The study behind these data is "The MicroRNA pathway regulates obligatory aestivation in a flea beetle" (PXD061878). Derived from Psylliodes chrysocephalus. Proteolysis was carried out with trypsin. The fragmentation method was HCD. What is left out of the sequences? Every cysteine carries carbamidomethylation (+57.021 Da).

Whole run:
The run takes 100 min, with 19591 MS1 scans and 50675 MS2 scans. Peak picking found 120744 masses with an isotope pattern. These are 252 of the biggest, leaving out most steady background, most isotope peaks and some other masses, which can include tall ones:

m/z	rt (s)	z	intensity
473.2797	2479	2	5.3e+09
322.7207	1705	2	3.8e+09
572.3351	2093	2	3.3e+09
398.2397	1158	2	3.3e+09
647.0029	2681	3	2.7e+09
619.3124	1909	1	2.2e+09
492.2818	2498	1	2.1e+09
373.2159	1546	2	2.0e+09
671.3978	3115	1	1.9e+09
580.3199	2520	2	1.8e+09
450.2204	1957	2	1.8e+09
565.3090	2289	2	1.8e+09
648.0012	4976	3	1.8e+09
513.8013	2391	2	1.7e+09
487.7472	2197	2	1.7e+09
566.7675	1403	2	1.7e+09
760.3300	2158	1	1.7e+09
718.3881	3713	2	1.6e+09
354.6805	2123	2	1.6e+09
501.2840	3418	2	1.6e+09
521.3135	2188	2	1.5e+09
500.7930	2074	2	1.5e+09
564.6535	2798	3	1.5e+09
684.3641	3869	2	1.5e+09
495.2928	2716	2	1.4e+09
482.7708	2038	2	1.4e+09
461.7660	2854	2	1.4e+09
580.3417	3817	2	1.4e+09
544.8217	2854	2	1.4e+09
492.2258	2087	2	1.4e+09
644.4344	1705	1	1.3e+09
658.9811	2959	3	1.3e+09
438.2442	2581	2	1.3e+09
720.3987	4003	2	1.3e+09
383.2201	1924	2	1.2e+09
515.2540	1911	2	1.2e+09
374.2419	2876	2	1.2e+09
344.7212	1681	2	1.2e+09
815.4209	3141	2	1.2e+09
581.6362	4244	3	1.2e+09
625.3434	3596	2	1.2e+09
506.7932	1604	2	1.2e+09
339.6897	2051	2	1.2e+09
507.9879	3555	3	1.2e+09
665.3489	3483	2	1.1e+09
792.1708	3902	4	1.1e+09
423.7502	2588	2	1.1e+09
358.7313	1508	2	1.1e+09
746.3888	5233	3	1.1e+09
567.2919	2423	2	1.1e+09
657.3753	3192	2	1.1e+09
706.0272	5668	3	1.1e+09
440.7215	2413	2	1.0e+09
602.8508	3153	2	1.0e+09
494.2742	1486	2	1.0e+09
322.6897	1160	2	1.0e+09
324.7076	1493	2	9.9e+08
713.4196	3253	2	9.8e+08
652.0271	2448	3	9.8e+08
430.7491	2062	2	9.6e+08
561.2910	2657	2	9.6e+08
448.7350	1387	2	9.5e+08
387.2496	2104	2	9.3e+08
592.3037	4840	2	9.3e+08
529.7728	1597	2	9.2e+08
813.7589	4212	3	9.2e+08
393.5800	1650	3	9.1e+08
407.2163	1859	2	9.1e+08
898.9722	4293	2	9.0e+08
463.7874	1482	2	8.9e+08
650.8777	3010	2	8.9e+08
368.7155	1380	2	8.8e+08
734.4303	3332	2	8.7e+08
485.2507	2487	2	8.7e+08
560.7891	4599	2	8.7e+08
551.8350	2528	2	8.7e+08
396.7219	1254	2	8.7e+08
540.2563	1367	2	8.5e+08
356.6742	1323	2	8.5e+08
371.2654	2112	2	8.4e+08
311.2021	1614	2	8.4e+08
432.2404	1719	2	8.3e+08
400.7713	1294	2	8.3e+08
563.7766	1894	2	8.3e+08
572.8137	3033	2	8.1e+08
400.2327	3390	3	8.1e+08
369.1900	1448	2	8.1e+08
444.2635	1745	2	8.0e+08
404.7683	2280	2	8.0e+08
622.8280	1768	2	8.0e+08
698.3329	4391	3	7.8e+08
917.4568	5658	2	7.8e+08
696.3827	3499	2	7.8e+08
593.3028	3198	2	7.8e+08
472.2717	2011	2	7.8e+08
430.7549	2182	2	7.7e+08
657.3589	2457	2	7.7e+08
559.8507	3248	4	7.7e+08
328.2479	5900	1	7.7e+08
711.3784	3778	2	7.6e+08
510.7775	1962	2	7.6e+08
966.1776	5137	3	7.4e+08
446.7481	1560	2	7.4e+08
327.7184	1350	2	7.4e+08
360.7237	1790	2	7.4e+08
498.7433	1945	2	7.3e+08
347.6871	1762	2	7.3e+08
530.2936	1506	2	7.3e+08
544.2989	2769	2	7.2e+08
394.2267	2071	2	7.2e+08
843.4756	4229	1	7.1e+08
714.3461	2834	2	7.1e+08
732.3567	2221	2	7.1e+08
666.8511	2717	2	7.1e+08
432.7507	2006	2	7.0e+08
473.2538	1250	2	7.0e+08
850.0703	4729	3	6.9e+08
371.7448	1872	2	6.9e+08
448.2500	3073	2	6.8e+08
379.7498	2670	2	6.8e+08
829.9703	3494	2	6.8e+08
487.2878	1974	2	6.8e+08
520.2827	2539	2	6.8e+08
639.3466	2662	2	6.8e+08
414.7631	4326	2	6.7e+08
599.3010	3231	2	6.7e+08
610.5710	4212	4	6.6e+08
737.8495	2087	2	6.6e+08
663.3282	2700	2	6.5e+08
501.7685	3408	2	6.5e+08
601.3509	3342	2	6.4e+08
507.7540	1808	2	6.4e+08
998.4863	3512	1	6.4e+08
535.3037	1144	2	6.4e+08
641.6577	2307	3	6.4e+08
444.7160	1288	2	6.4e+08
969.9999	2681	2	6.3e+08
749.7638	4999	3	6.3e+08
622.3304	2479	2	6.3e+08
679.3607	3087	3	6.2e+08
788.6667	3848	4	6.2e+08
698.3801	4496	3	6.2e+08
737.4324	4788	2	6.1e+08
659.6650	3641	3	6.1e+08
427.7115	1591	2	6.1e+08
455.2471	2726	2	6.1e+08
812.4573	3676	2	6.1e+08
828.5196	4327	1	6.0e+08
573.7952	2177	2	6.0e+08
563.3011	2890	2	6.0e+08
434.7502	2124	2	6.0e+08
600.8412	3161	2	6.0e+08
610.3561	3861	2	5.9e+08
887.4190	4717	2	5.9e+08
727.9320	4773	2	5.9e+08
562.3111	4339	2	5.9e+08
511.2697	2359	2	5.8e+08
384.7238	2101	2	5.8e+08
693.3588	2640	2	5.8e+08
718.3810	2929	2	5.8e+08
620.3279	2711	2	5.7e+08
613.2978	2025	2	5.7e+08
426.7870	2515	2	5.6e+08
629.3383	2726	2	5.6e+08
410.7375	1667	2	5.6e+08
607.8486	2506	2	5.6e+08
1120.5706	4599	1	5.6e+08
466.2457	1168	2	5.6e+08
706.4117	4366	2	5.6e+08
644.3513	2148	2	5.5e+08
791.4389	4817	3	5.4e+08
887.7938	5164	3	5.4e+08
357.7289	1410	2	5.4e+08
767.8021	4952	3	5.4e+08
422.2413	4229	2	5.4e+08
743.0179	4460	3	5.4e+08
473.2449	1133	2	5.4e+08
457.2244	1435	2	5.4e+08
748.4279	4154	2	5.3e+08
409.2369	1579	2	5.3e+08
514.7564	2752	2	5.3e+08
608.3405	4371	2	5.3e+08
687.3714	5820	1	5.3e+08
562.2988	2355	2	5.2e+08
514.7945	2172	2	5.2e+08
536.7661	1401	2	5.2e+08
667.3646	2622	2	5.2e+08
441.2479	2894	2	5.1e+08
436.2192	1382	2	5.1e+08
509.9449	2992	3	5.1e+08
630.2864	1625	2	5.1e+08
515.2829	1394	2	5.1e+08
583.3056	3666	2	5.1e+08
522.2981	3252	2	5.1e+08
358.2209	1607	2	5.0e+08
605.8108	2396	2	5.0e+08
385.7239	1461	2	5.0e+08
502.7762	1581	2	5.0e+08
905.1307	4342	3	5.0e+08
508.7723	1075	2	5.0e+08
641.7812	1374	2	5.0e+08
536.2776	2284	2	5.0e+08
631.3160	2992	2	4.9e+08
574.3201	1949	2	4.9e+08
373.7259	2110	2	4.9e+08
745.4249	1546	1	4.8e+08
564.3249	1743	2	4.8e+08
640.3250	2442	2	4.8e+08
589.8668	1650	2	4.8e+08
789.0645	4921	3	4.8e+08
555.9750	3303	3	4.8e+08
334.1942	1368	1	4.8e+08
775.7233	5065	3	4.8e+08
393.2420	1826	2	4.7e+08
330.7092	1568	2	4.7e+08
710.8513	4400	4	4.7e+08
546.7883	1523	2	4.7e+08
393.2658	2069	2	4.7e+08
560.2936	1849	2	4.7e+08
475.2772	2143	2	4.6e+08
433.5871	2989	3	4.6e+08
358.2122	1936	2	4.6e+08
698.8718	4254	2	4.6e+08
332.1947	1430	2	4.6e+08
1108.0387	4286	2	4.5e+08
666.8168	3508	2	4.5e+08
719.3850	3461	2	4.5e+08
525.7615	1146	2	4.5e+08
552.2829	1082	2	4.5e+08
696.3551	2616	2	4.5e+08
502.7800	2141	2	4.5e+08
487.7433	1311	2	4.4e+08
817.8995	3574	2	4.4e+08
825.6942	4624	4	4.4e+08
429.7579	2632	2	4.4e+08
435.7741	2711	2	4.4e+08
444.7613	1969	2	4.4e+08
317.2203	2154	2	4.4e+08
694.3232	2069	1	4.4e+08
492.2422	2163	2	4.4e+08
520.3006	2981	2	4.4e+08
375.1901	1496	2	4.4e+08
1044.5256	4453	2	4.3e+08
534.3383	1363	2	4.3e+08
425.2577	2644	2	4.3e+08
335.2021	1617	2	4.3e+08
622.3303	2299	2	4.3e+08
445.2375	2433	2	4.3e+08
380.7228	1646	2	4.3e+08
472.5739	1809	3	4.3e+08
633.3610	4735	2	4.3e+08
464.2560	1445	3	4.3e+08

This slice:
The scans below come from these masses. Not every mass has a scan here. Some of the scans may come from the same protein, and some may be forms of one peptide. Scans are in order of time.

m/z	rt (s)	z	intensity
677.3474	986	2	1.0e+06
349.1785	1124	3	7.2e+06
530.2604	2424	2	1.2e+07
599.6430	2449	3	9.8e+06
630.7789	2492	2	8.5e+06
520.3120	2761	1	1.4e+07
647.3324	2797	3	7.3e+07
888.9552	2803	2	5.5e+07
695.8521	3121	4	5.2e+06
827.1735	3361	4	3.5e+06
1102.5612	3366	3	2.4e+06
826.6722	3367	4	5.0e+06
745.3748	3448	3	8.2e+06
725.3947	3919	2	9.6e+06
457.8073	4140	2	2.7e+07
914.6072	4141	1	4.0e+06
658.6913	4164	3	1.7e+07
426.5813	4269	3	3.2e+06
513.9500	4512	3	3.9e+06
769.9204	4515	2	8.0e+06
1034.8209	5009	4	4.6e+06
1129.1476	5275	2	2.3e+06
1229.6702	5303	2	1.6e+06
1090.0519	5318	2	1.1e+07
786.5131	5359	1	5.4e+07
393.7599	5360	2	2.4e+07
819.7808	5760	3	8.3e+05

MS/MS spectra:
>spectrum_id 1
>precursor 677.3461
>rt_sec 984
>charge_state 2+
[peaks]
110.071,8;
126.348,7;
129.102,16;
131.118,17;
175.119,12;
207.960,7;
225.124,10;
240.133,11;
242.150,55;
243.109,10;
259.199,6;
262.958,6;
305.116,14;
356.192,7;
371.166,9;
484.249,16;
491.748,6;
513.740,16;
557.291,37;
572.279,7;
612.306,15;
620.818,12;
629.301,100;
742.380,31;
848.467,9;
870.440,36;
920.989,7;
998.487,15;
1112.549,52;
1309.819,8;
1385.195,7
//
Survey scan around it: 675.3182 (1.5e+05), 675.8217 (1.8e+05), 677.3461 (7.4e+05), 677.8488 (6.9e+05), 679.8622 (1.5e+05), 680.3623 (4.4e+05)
ID: LQNQQIGPNGER (secure, 99%)
Annotated peaks:
  175.119 y1
  225.124 b2-NH3
  242.150 b2
  243.109 internal QN
  356.192 b3
  371.166 internal QNQ
  484.249 b4
  572.279 y5
  612.306 b5
  629.301 y6
  742.380 y7
  870.440 y8
  998.487 y9
  1112.549 y10

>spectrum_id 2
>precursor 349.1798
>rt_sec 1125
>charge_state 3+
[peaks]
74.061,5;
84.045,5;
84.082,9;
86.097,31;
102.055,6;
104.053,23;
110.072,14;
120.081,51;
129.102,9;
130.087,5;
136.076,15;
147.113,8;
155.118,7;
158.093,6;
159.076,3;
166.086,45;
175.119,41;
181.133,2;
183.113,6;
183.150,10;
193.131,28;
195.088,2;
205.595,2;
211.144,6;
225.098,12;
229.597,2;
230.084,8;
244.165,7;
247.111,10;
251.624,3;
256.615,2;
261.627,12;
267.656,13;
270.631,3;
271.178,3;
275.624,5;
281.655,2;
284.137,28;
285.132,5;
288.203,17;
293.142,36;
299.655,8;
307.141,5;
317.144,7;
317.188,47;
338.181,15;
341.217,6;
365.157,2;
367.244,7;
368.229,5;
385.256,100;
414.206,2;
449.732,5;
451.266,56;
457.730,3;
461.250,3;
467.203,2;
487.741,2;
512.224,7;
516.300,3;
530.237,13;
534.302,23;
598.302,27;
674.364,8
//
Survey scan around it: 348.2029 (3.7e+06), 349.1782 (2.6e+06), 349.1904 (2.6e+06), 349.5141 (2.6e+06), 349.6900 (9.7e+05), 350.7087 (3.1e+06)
ID: FSHGTMPIR (secure, 99%)
Annotated peaks:
  74.061 immonium T
  86.097 immonium L/I
  104.053 immonium M
  110.072 immonium H
  120.081 immonium F
  158.093 y1-NH3
  159.076 internal GT
  175.119 y1
  183.150 internal PI-CO
  193.131 y3 2+
  195.088 internal HG
  211.144 internal PI
  225.098 internal SH
  256.615 b5-H2O 2+
  271.178 y2-NH3
  288.203 y2
  367.244 y3-H2O
  368.229 y3-NH3
  385.256 y3
  449.732 y8 2+
  512.224 b5-H2O
  516.300 y4
  530.237 b5
  674.364 y6

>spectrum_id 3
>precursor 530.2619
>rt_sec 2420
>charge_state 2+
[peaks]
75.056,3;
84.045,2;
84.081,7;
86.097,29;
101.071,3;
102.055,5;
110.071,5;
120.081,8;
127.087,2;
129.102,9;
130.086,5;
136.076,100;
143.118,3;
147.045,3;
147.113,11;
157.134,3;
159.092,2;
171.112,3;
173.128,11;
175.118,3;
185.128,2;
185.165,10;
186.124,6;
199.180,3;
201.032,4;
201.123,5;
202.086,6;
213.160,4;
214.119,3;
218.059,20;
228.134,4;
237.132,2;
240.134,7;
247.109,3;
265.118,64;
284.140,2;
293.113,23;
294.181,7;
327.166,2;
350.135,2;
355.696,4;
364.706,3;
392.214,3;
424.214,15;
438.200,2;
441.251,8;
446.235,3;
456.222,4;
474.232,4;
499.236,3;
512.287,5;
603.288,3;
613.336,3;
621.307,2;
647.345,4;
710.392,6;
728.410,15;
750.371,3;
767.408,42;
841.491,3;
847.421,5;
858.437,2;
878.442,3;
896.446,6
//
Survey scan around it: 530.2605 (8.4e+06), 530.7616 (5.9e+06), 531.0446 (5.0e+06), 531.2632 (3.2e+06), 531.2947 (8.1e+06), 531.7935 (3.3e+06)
ID: YEGPTAFFK (secure, 99%)
Annotated peaks:
  84.045 immonium E-H2O
  84.081 immonium K-NH3
  102.055 immonium E
  120.081 immonium F
  129.102 y1-H2O
  130.086 y1-NH3
  136.076 immonium Y
  147.113 y1
  265.118 a2
  293.113 b2
  294.181 y2
  327.166 internal GPTA
  350.135 b3
  355.696 y6 2+
  441.251 y3
  512.287 y4
  613.336 y5
  710.392 y6
  767.408 y7
  878.442 y8-H2O
  896.446 y8

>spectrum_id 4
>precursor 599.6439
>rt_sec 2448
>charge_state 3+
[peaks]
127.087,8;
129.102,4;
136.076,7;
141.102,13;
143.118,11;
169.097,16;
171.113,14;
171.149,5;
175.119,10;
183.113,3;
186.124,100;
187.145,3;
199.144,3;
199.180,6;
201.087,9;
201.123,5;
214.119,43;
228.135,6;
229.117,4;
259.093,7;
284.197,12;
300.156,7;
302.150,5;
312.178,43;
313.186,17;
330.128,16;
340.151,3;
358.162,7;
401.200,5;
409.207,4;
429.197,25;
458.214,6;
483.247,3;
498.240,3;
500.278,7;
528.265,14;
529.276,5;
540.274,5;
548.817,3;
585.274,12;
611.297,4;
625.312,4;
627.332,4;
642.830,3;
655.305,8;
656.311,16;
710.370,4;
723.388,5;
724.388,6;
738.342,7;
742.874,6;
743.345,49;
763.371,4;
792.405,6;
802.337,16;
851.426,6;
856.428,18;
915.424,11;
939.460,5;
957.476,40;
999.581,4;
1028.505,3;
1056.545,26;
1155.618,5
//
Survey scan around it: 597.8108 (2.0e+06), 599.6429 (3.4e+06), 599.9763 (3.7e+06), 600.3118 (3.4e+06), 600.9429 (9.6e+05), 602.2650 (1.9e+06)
ID: NVVAEEVVTISASADHR (secure, 99%)
Annotated peaks:
  143.118 internal VA-CO
  171.113 internal VA
  171.149 internal VV-CO
  175.119 y1
  183.113 internal VT-H2O
  186.124 a2
  199.144 internal VV
  201.087 internal AE
  201.123 internal VT
  214.119 b2
  229.117 internal EV
  259.093 internal EE
  300.156 internal VAE
  312.178 y2
  313.186 b3
  330.128 internal AEE
  340.151 internal EEV-H2O
  358.162 internal EEV
  429.197 internal VAEE
  498.240 y4
  585.274 y5
  642.830 y12 2+
  656.311 y6
  742.874 y14 2+
  743.345 y7
  792.405 y15 2+
  856.428 y8
  939.460 y9-H2O
  957.476 y9
  1056.545 y10
  1155.618 y11

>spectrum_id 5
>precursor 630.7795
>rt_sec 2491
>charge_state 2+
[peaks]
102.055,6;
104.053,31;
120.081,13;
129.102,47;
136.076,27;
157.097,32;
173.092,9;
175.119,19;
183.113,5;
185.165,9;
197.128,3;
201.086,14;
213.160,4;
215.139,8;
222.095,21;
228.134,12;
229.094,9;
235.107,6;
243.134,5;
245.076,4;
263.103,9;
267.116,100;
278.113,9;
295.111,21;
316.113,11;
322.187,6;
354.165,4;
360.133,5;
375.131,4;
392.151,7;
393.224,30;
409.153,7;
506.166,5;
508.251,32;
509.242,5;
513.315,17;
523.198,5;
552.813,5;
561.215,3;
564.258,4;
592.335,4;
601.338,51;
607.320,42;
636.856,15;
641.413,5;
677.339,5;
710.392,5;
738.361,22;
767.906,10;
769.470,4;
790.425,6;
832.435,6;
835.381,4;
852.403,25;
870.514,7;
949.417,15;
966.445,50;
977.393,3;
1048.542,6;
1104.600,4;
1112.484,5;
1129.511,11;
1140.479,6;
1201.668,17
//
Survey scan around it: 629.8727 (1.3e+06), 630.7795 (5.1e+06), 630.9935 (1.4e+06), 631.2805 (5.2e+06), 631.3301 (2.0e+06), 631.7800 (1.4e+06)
ID: MYNNMVDAFR (secure, 99%)
Annotated peaks:
  104.053 immonium M
  120.081 immonium F
  136.076 immonium Y
  175.119 y1
  229.094 internal NN
  267.116 a2
  278.113 internal YN
  295.111 b2
  322.187 y2
  360.133 internal NNM
  393.224 y3
  409.153 b3
  506.166 b4-NH3
  508.251 y4
  523.198 b4
  607.320 y5
  738.361 y6
  835.381 y7-NH3
  852.403 y7
  949.417 y8-NH3
  966.445 y8
  1112.484 y9-NH3
  1129.511 y9

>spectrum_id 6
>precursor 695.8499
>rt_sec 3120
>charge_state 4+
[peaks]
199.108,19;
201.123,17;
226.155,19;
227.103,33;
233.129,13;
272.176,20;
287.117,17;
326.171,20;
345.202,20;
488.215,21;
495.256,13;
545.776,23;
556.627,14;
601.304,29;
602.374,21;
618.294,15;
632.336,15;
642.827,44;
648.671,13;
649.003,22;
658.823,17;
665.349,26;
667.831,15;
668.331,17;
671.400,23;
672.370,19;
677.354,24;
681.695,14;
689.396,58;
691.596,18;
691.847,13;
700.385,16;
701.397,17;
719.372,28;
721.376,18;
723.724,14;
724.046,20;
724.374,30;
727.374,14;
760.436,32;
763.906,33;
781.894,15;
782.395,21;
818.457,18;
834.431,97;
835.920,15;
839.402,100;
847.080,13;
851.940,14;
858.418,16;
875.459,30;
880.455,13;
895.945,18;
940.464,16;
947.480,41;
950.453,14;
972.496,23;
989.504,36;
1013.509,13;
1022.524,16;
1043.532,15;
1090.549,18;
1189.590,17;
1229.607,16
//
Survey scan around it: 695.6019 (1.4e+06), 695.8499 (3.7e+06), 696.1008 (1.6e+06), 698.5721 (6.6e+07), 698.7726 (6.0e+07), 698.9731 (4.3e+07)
ID: unknown

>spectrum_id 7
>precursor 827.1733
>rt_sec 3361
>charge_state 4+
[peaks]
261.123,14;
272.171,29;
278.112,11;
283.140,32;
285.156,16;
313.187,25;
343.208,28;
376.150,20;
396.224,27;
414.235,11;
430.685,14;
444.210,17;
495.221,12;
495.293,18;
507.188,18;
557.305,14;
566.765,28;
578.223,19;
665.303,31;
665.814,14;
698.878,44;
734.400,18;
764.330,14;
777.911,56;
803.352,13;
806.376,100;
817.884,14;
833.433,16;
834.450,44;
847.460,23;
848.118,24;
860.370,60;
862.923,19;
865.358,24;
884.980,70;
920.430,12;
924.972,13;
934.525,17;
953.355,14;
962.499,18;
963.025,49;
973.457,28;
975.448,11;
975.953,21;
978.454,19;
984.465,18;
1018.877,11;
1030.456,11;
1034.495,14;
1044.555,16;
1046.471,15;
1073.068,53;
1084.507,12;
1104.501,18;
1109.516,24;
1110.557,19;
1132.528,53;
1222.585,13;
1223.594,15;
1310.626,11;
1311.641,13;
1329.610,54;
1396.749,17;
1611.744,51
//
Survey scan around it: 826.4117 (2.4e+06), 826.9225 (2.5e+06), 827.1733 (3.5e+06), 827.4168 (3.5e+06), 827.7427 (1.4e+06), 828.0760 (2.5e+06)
ID: VSPYMDAPQGIGYGVTISAPHMHAHALELLK isolated at M+2 (probable, 90%)
Annotated peaks:
  278.112 internal GYG
  283.140 internal PQG
  396.224 internal PQGI
  507.188 internal PYMD
  698.878 y12 2+
  734.400 y13 2+
  764.330 b7
  777.911 y14 2+
  834.450 y15 2+
  847.460 y24 3+
  884.980 y16 2+
  934.525 y17 2+
  963.025 y18 2+
  1044.555 y19 2+
  1046.471 b10
  1073.068 y20 2+
  1396.749 y12

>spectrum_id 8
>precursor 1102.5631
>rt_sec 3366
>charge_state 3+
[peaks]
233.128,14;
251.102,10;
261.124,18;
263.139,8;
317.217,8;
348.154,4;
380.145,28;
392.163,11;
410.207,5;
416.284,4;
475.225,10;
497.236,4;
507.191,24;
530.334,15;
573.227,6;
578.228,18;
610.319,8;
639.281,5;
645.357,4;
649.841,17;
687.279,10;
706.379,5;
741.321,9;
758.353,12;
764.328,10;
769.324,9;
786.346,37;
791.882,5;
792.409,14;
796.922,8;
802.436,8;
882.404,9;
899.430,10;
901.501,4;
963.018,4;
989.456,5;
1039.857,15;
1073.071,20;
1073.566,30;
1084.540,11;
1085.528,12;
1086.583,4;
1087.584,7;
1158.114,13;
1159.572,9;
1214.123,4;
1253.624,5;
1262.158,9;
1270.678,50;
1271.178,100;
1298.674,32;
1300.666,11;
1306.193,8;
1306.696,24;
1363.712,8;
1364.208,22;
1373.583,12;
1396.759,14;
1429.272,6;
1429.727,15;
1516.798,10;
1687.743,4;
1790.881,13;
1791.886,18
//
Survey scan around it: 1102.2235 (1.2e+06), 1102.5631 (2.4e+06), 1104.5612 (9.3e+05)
ID: VSPYMDAPQGIGYGVTISAPHMHAHALELLK isolated at M+2 (uncertain, 60%); alternatively none of these (uncertain, 40%)
Annotated peaks:
  764.328 b7
  963.018 y18 2+
  989.456 b9
  1039.857 y29 3+
  1073.071 y20 2+
  1073.566 y20 2+ isotope
  1158.114 y22 2+
  1262.158 y24-NH3 2+
  1270.678 y24 2+
  1271.178 y24 2+ isotope
  1306.193 y25 2+
  1306.696 y25 2+ isotope
  1363.712 y26 2+
  1364.208 y26 2+ isotope
  1396.759 y12

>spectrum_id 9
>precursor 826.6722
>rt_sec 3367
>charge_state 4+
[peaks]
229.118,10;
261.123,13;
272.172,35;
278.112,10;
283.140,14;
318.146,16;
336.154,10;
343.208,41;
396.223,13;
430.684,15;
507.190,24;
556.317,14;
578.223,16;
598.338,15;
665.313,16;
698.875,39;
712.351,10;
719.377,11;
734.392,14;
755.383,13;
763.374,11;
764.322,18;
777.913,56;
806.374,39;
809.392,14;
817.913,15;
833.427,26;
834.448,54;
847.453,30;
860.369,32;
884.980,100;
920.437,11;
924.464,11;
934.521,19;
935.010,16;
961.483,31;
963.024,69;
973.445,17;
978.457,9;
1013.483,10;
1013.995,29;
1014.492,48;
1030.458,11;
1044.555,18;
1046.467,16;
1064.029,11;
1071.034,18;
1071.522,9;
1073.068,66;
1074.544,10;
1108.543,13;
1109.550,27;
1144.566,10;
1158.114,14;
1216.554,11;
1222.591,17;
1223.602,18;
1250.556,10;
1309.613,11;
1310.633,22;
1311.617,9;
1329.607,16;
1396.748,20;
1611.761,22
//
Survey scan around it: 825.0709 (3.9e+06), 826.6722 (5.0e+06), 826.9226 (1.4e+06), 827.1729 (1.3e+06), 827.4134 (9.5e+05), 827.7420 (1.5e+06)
ID: VSPYMDAPQGIGYGVTISAPHMHAHALELLK (probable, 90%)
Annotated peaks:
  261.123 internal PY
  278.112 internal GYG
  283.140 internal PQG
  396.223 internal PQGI
  507.190 internal PYMD
  698.875 y12 2+
  734.392 y13 2+
  764.322 b7
  777.913 y14 2+
  834.448 y15 2+
  847.453 y24 3+
  884.980 y16 2+
  934.521 y17 2+
  963.024 y18 2+
  1044.555 y19 2+
  1046.467 b10
  1071.522 b21 2+
  1073.068 y20 2+
  1158.114 y22 2+
  1216.554 b12
  1309.613 b25 2+
  1396.748 y12

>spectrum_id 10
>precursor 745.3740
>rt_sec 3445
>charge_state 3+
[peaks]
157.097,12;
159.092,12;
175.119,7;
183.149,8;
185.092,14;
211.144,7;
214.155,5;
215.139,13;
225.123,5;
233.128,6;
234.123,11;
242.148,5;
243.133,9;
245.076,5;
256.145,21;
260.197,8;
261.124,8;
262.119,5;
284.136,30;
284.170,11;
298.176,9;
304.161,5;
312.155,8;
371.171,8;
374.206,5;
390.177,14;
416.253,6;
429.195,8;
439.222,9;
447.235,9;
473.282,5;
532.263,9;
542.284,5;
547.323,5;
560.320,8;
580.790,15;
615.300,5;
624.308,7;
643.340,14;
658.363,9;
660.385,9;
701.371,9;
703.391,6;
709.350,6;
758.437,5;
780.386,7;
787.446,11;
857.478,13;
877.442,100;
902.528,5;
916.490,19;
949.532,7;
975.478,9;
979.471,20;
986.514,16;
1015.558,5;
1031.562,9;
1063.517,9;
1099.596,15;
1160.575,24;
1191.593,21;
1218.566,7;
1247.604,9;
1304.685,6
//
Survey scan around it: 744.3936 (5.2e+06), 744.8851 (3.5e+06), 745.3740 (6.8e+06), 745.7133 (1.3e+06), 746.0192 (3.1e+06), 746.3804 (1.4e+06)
ID: YPIVNSSVDENVENILYHK isolated at M+1 (probable, 85%); alternatively YPIVN(+0.98)SSVDENVENILYHK (outside chance, 10%)
A deamidated peptide is hard to tell from a heavier isotope of the unmodified one.
Annotated peaks for the leading candidate:
  233.128 a2
  261.124 b2
  284.170 y2
  374.206 b3
  447.235 y3
  560.320 y4
  780.386 y13 2+
  787.446 y6
  916.490 y7
  975.478 b9
  1015.558 y8
  1218.566 b11

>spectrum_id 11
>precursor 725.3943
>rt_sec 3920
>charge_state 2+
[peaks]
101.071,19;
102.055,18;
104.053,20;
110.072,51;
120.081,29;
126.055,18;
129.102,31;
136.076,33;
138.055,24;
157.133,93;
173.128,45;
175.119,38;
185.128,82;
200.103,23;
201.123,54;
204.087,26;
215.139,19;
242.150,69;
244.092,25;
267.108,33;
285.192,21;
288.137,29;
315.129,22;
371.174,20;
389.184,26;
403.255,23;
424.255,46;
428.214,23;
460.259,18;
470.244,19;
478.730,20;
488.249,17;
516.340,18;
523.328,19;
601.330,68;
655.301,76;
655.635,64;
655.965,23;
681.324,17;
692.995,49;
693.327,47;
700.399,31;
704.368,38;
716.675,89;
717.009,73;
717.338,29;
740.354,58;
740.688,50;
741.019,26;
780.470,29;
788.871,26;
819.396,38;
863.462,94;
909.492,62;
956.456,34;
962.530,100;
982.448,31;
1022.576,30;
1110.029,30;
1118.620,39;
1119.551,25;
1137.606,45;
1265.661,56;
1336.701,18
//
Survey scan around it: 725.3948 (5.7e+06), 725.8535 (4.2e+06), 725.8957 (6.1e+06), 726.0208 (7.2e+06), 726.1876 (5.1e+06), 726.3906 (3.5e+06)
ID: SLMGVVYVPLTDR (secure, 99%)
Annotated peaks:
  104.053 immonium M
  136.076 immonium Y
  173.128 a2
  175.119 y1
  201.123 b2
  288.137 internal MGV
  371.174 b4-H2O
  389.184 b4
  460.259 a5
  470.244 b5-H2O
  488.249 b5
  601.330 y5
  700.399 y6
  863.462 y7
  962.530 y8
  1118.620 y10

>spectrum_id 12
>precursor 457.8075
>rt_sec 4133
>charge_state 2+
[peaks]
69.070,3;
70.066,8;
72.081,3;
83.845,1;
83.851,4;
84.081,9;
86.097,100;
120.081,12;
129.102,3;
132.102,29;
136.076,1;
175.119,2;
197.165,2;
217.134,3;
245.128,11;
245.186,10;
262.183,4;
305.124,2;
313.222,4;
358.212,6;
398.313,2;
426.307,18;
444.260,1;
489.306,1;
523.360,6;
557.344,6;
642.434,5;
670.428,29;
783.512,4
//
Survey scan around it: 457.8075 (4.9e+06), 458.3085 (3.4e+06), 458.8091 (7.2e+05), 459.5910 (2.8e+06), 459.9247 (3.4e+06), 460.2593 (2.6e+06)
ID: KAIIPFIL (secure, 99%)
Annotated peaks:
  70.066 immonium P
  84.081 immonium K-NH3
  86.097 immonium L/I
  120.081 immonium F
  132.102 y1
  217.134 internal PF-CO
  245.128 internal PF
  245.186 y2
  262.183 b5 2+
  313.222 b3
  358.212 internal IPF
  398.313 a4
  426.307 b4
  489.306 y4
  523.360 b5
  642.434 a6
  670.428 b6
  783.512 b7

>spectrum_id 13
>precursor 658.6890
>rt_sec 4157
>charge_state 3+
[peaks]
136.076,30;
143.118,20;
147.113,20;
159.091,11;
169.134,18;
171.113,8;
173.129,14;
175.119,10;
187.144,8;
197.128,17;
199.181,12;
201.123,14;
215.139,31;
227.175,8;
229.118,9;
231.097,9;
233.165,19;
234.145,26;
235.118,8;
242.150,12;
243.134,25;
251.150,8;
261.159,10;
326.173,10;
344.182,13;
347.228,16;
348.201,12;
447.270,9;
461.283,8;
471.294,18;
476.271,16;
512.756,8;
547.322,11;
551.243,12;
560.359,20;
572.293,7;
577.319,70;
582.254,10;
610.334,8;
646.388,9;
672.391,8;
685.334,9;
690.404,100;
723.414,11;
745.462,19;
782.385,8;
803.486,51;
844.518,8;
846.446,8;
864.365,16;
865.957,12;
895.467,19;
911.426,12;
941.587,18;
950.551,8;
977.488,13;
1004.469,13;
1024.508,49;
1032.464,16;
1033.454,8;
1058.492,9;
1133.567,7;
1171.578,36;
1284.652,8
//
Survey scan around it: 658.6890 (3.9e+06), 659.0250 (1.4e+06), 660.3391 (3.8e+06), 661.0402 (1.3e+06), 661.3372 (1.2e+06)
ID: IPHLVYGDEFLLTELSK (secure, 99%)
Annotated peaks:
  136.076 immonium Y
  147.113 y1
  173.129 internal LS-CO
  187.144 internal LT-CO
  197.128 internal LT-H2O
  199.181 internal LL-CO
  201.123 internal LS
  215.139 internal LT
  227.175 internal LL
  231.097 internal TE
  233.165 internal FL-CO
  234.145 y2
  235.118 internal PH
  243.134 internal EL
  251.150 internal HL
  261.159 internal FL
  326.173 internal LTE-H2O
  344.182 internal LTE
  347.228 y3
  348.201 b3
  447.270 internal PHLV
  461.283 b4
  476.271 y4
  512.756 b9 2+
  560.359 b5
  577.319 y5
  610.334 internal PHLVY
  672.391 y6-H2O
  690.404 y6
  723.414 b6
  803.486 y7
  895.467 b8
  950.551 y8
  1024.508 b9
  1171.578 b10
  1284.652 b11

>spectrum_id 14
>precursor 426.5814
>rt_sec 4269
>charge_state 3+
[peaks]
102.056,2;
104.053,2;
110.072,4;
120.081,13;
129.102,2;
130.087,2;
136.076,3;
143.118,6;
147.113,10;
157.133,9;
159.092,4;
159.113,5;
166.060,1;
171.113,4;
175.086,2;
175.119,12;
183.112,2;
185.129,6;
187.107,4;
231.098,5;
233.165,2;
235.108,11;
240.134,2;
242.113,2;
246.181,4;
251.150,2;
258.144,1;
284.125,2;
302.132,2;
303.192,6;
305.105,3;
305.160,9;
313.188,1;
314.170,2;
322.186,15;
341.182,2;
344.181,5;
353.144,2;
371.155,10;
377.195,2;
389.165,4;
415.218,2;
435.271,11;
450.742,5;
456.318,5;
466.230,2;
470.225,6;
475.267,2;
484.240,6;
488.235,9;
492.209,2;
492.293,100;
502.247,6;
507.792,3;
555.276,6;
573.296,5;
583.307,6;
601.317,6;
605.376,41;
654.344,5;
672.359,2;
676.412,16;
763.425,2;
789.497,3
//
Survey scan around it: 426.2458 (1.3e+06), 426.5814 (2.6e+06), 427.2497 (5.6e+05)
ID: VSATELALGLFR isolated at M+1 (secure, 99%)
Annotated peaks:
  102.056 immonium E
  120.081 immonium F
  143.118 internal LG-CO
  157.133 internal LA-CO
  159.113 a2
  171.113 internal LG
  175.119 y1
  185.129 internal LA
  187.107 b2
  231.098 internal TE
  240.134 b3-H2O
  258.144 b3
  284.125 internal ATE-H2O
  302.132 internal ATE
  303.192 y5 2+
  305.160 y2-NH3
  314.170 internal ELA
  322.186 y2
  341.182 b4-H2O
  344.181 internal TEL
  389.165 internal SATE
  415.218 internal ATEL
  435.271 y3
  470.225 b5-H2O
  475.267 y4-NH3
  488.235 b5
  492.293 y4
  583.307 b6-H2O
  601.317 b6
  605.376 y5
  654.344 b7-H2O
  672.359 b7
  676.412 y6
  789.497 y7

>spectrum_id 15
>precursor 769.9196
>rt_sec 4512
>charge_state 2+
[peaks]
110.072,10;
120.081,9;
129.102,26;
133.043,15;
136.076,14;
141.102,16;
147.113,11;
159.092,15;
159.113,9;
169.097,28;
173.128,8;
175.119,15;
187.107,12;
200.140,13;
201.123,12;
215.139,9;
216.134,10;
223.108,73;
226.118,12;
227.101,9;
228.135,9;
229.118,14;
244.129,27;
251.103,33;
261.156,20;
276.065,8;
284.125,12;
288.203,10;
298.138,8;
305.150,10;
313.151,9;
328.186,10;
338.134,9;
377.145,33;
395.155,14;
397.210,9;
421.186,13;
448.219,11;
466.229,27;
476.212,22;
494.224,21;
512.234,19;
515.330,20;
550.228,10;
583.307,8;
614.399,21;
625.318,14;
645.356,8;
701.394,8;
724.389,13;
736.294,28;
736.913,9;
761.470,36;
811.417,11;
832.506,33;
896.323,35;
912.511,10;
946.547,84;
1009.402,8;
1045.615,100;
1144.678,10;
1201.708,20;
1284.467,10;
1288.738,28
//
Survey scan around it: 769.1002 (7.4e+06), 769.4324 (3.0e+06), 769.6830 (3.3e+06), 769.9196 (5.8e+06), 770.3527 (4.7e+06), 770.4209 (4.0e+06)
ID: SYSGVVNAFVNILR (secure, 99%)
Annotated peaks:
  120.081 immonium F
  136.076 immonium Y
  175.119 y1
  200.140 internal NI-CO
  223.108 a2
  226.118 internal SGV-H2O
  228.135 internal NI
  244.129 internal SGV
  251.103 b2
  288.203 y2
  338.134 b3
  377.145 b4-H2O
  395.155 b4
  466.229 a5
  476.212 b5-H2O
  494.224 b5
  515.330 y4
  614.399 y5
  761.470 y6
  832.506 y7
  946.547 y8
  1045.615 y9
  1144.678 y10
  1201.708 y11
  1288.738 y12

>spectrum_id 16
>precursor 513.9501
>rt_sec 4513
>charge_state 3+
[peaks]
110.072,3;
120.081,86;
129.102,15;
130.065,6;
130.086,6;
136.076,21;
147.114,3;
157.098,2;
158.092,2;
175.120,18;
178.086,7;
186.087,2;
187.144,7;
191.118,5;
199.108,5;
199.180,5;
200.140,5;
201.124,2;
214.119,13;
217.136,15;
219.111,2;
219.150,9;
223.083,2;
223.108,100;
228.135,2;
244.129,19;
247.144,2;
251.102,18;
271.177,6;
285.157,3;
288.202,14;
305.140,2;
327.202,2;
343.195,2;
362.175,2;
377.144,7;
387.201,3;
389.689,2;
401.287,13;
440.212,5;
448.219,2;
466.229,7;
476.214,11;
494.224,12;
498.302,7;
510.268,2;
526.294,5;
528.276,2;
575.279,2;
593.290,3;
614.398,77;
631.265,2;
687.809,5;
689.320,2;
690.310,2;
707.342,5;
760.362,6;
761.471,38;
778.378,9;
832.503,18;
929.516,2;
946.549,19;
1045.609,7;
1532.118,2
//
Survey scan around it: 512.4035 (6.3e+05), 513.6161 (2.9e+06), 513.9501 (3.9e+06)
ID: SYSGVVNAFVNILR isolated at M+1 (secure, 99%)
Annotated peaks:
  120.081 immonium F
  129.102 internal GV-CO
  136.076 immonium Y
  157.098 internal GV
  158.092 y1-NH3
  175.120 y1
  186.087 internal NA
  191.118 internal AF-CO
  200.140 internal NI-CO
  214.119 internal VN
  219.111 internal AF
  219.150 internal FV-CO
  223.108 a2
  228.135 internal NI
  244.129 internal SGV
  247.144 internal FV
  251.102 b2
  271.177 y2-NH3
  285.157 internal VNA
  288.202 y2
  327.202 internal VNI
  343.195 internal SGVV
  377.144 b4-H2O
  401.287 y3
  466.229 a5
  476.214 b5-H2O
  494.224 b5
  498.302 y4-NH3
  575.279 b6-H2O
  593.290 b6
  614.398 y5
  689.320 b7-H2O
  690.310 b7-NH3
  707.342 b7
  760.362 b8-H2O
  761.471 y6
  778.378 b8
  832.503 y7
  929.516 y8-NH3
  946.549 y8
  1045.609 y9

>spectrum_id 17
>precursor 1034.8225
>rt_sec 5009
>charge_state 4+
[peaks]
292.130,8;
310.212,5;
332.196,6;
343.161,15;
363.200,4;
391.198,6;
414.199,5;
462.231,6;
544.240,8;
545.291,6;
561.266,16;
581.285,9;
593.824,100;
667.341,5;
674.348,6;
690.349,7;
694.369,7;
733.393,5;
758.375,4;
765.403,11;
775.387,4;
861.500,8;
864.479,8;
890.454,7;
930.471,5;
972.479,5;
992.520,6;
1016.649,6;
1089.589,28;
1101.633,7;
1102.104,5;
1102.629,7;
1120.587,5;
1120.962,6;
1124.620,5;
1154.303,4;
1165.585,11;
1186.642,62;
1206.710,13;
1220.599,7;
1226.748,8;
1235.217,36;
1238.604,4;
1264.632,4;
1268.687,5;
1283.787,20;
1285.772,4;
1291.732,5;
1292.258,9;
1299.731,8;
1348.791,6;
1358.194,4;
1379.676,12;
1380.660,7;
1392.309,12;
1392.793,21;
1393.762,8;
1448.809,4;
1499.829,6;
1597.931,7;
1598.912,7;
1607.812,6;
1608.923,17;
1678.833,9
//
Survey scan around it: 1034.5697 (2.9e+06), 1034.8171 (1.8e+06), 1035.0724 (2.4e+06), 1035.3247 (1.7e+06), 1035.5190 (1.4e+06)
ID: FAINDLTGGTFTISNIGPIGGTHLKPVILPPQVAIFAMGR isolated at M+2 (probable, 90%); alternatively FAINDLTGGTFTISN(+0.98)IGPIGGTHLKPVILPPQVAIFAMGR isolated at M+1 (outside chance, 5%)
A deamidated peptide is hard to tell from a heavier isotope of the unmodified one.
Annotated peaks for the leading candidate:
  310.212 internal PVI
  332.196 b3
  343.161 internal IND
  414.199 internal AIND
  544.240 b5-NH3
  545.291 y10 2+
  561.266 b5
  581.285 y5
  593.824 y11 2+
  674.348 b6
  694.369 y6
  758.375 b7-NH3
  765.403 y7
  775.387 b7
  861.500 y25 3+
  864.479 y8
  972.479 b10-H2O
  992.520 y9
  1089.589 y10
  1101.633 y21 2+
  1154.303 y34 3+
  1186.642 y11
  1206.710 y23 2+
  1220.599 b12-H2O
  1235.217 y24 2+
  1238.604 b12
  1291.732 y25 2+
  1299.731 y12
  1348.791 y26 2+
  1392.309 y27 2+
  1448.809 y28 2+
  1608.923 y15

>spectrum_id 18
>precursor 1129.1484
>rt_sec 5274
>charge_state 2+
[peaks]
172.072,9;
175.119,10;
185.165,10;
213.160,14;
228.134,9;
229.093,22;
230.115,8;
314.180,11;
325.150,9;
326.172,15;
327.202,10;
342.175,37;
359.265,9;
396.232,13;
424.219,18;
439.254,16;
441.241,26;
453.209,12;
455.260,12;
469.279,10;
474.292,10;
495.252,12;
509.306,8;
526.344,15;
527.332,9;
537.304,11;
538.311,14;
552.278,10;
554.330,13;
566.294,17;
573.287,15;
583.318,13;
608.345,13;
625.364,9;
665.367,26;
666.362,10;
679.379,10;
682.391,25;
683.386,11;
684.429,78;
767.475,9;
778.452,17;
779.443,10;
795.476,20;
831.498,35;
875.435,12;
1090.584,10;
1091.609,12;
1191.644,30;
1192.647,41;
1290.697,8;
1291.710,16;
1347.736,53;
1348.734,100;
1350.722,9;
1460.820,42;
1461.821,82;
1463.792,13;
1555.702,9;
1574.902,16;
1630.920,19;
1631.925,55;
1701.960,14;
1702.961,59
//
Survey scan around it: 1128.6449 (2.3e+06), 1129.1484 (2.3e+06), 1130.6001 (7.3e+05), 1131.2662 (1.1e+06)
ID: IVNGGIAGIIGVTCVFPLDLVK isolated at M+2 (secure, 99%)
Annotated peaks:
  172.072 internal NG
  185.165 a2
  213.160 b2
  228.134 internal GGI
  229.093 internal NGG
  326.172 internal PLD
  327.202 b3
  342.175 internal NGGI
  359.265 y3
  424.219 b5-NH3
  439.254 internal PLDL
  441.241 b5
  474.292 y4
  537.304 b6-NH3
  538.311 b6-NH3 isotope
  554.330 b6
  608.345 b7-NH3
  625.364 b7
  665.367 b8-NH3
  682.391 b8
  684.429 y6
  767.475 a9
  778.452 b9-NH3
  795.476 b9
  831.498 y7
  1191.644 y10
  1192.647 y10 isotope
  1347.736 y12
  1348.734 y12 isotope
  1460.820 y13
  1461.821 y13 isotope
  1630.920 y15
  1631.925 y15 isotope
  1701.960 y16
  1702.961 y16 isotope

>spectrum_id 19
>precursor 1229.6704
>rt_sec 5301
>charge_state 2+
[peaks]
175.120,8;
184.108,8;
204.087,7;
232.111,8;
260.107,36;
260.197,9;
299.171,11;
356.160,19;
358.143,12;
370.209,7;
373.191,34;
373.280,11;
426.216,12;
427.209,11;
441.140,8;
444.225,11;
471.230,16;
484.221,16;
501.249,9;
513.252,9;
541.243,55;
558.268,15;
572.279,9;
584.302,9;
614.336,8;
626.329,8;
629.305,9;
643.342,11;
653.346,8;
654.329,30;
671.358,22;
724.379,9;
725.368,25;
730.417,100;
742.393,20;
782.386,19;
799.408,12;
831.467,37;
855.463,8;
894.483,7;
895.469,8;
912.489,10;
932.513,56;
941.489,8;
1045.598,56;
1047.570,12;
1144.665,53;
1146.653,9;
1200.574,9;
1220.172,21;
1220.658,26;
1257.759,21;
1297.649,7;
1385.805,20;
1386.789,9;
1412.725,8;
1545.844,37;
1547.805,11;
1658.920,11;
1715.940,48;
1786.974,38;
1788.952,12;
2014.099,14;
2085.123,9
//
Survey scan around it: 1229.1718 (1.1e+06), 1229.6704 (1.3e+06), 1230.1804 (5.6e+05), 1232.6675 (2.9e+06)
ID: QMLAGGLAGLCQIVITTPMELLK isolated at M+1 (secure, 99%)
Annotated peaks:
  232.111 a2
  260.107 b2
  260.197 y2
  299.171 internal LAGG
  356.160 b3-NH3
  358.143 internal PME
  373.191 b3
  373.280 y3
  426.216 b4-H2O
  427.209 b4-NH3
  444.225 b4
  471.230 internal PMEL
  484.221 b5-NH3
  501.249 b5
  541.243 b6-NH3
  558.268 b6
  653.346 b7-H2O
  654.329 b7-NH3
  671.358 b7
  724.379 b8-H2O
  725.368 b8-NH3
  730.417 y6
  742.393 b8
  782.386 b9-NH3
  799.408 b9
  831.467 y7
  894.483 b10-H2O
  895.469 b10-NH3
  912.489 b10
  932.513 y8
  1045.598 y9
  1144.665 y10
  1200.574 b12
  1220.172 p-H2O 2+
  1220.658 p-NH3 2+
  1257.759 y11
  1385.805 y12
  1412.725 b14
  1545.844 y13
  1658.920 y14
  1715.940 y15
  1786.974 y16
  2014.099 y19
  2085.123 y20

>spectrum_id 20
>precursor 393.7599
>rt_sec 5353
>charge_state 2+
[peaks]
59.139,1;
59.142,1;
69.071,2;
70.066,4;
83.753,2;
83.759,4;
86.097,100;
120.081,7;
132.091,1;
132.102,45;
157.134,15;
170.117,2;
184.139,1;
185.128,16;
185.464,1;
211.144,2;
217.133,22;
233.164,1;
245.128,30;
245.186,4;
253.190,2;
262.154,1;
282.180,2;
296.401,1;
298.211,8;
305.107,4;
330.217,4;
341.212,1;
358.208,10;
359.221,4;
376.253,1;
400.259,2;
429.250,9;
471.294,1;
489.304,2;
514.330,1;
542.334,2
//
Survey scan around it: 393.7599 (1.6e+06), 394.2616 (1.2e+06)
Against scan 12, the neutral mass is about 128.10 Da lighter. Recurring here: scan 12's y1, y2 and y4. Moved by the same mass: scan 12's b3 to 185.128 (b2 here), b4 to 298.211 (b3 here), b6 to 542.334 (b5 here).
ID: AIIPFIL (probable, 90%)
Annotated peaks:
  70.066 immonium P
  86.097 immonium L/I
  120.081 immonium F
  132.102 y1
  157.134 a2
  185.128 b2
  211.144 internal IP
  217.133 internal PF-CO
  245.128 internal PF
  245.186 y2
  298.211 b3
  471.294 y4-H2O
  489.304 y4
  542.334 b5

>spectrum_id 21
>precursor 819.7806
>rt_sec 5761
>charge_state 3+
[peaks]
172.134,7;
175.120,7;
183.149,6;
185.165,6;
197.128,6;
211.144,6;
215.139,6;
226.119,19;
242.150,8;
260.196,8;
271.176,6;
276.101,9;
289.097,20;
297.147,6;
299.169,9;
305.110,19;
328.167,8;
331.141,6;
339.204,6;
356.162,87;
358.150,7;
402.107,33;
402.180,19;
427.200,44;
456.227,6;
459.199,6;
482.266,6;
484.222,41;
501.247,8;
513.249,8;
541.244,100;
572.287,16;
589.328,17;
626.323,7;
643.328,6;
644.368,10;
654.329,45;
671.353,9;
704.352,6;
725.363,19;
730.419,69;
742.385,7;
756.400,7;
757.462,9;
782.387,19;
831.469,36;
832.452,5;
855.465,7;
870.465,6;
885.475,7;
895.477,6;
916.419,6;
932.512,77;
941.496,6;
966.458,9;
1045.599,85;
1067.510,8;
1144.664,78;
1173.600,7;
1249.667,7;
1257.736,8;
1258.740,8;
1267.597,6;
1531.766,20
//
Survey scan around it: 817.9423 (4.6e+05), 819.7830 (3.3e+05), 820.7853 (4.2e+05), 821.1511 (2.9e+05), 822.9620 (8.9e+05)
ID: QMLAGGLAGLCQIVITTPMELLK (probable, 90%)
Annotated peaks:
  197.128 internal IT-H2O
  215.139 internal IT
  242.150 internal QI
  260.196 y2
  289.097 internal CQ
  299.169 internal LAGG
  331.141 internal GLC
  356.162 b3-NH3
  402.180 internal LCQ
  427.200 b4-NH3
  459.199 internal GLCQ
  484.222 b5-NH3
  501.247 b5
  541.244 b6-NH3
  654.329 b7-NH3
  671.353 b7
  725.363 b8-NH3
  730.419 y6
  742.385 b8
  782.387 b9-NH3
  831.469 y7
  885.475 y16-NH3 2+
  895.477 b10-NH3
  932.512 y8
  1045.599 y9
  1144.664 y10
  1257.736 y11
  1258.740 y11 isotope

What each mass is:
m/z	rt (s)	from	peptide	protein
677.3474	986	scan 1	LQNQQIGPNGER	Mitochondrial glutamate carrier 2 (A0A9P0GGW2)
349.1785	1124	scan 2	FSHGTMPIR	Ubiquitin-like domain-containing protein (A0A9P0CIX8)
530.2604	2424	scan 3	YEGPTAFFK	Mitochondrial glutamate carrier 2 (A0A9P0GGW2)
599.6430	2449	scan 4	NVVAEEVVTISASADHR	Dihydrolipoamide acetyltransferase component of pyruvate dehydrogenase complex (A0A9P0DAZ0)
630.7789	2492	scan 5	MYNNMVDAFR	Mitochondrial glutamate carrier 2 (A0A9P0GGW2)
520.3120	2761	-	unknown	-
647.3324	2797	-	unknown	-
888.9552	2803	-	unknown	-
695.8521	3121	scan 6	unknown	-
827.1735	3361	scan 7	VSPYMDAPQGIGYGVTISAPHMHAHALELLK isolated at M+2	Protein-L-isoaspartate(D-aspartate) O-methyltransferase (A0A9P0CHX1)
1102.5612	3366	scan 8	VSPYMDAPQGIGYGVTISAPHMHAHALELLK isolated at M+2 (uncertain)	Protein-L-isoaspartate(D-aspartate) O-methyltransferase (A0A9P0CHX1), if the peptide is right
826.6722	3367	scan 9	VSPYMDAPQGIGYGVTISAPHMHAHALELLK	Protein-L-isoaspartate(D-aspartate) O-methyltransferase (A0A9P0CHX1)
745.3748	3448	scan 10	YPIVNSSVDENVENILYHK isolated at M+1	Dihydrolipoamide acetyltransferase component of pyruvate dehydrogenase complex (A0A9P0DAZ0)
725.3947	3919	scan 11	SLMGVVYVPLTDR	Protein-L-isoaspartate(D-aspartate) O-methyltransferase (A0A9P0CHX1)
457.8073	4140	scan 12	KAIIPFIL	Ubiquitin-like domain-containing protein (A0A9P0CIX8)
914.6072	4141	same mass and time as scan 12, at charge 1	KAIIPFIL	Ubiquitin-like domain-containing protein (A0A9P0CIX8)
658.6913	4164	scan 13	IPHLVYGDEFLLTELSK	Dihydrolipoamide acetyltransferase component of pyruvate dehydrogenase complex (A0A9P0DAZ0)
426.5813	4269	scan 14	VSATELALGLFR isolated at M+1	Mitochondrial glutamate carrier 2 (A0A9P0GGW2)
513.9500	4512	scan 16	SYSGVVNAFVNILR isolated at M+1	Mitochondrial glutamate carrier 2 (A0A9P0GGW2)
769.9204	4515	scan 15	SYSGVVNAFVNILR	Mitochondrial glutamate carrier 2 (A0A9P0GGW2)
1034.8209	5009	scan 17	FAINDLTGGTFTISNIGPIGGTHLKPVILPPQVAIFAMGR isolated at M+2	Dihydrolipoamide acetyltransferase component of pyruvate dehydrogenase complex (A0A9P0DAZ0)
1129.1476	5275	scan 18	IVNGGIAGIIGVTCVFPLDLVK isolated at M+2	Mitochondrial glutamate carrier 2 (A0A9P0GGW2)
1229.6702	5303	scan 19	QMLAGGLAGLCQIVITTPMELLK isolated at M+1	Mitochondrial glutamate carrier 2 (A0A9P0GGW2)
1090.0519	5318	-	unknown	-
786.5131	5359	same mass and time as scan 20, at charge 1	AIIPFIL	Ubiquitin-like domain-containing protein (A0A9P0CIX8)
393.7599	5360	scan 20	AIIPFIL	Ubiquitin-like domain-containing protein (A0A9P0CIX8)
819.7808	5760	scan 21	QMLAGGLAGLCQIVITTPMELLK	Mitochondrial glutamate carrier 2 (A0A9P0GGW2)

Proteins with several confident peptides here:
- Scans 1, 3, 5, 14, 15, 16, 18, 19 and 21: 7 peptides of Mitochondrial glutamate carrier 2 (PSYICH_LOCUS8794, A0A9P0GGW2). These scans cover residues 14-35, 38-59, 111-133, 156-167 and 254-276 of its 310 residues.
- Scans 2, 12 and 20: 3 peptides of Ubiquitin-like domain-containing protein (PSYICH_LOCUS4373, A0A9P0CIX8). These scans cover residues 143-151 and 291-298 of its 298 residues.
- Scans 4, 10, 13 and 17: 4 peptides of Dihydrolipoamide acetyltransferase component of pyruvate dehydrogenase complex (PSYICH_LOCUS15069, A0A9P0DAZ0). These scans cover residues 223-239, 269-287, 333-372 and 384-400 of its 428 residues.
- Scans 7, 9 and 11: 2 peptides of Protein-L-isoaspartate(D-aspartate) O-methyltransferase (PSYICH_LOCUS1285, A0A9P0CHX1). These scans cover residues 58-88 and 222-234 of its 242 residues. Scan 8 may belong here too.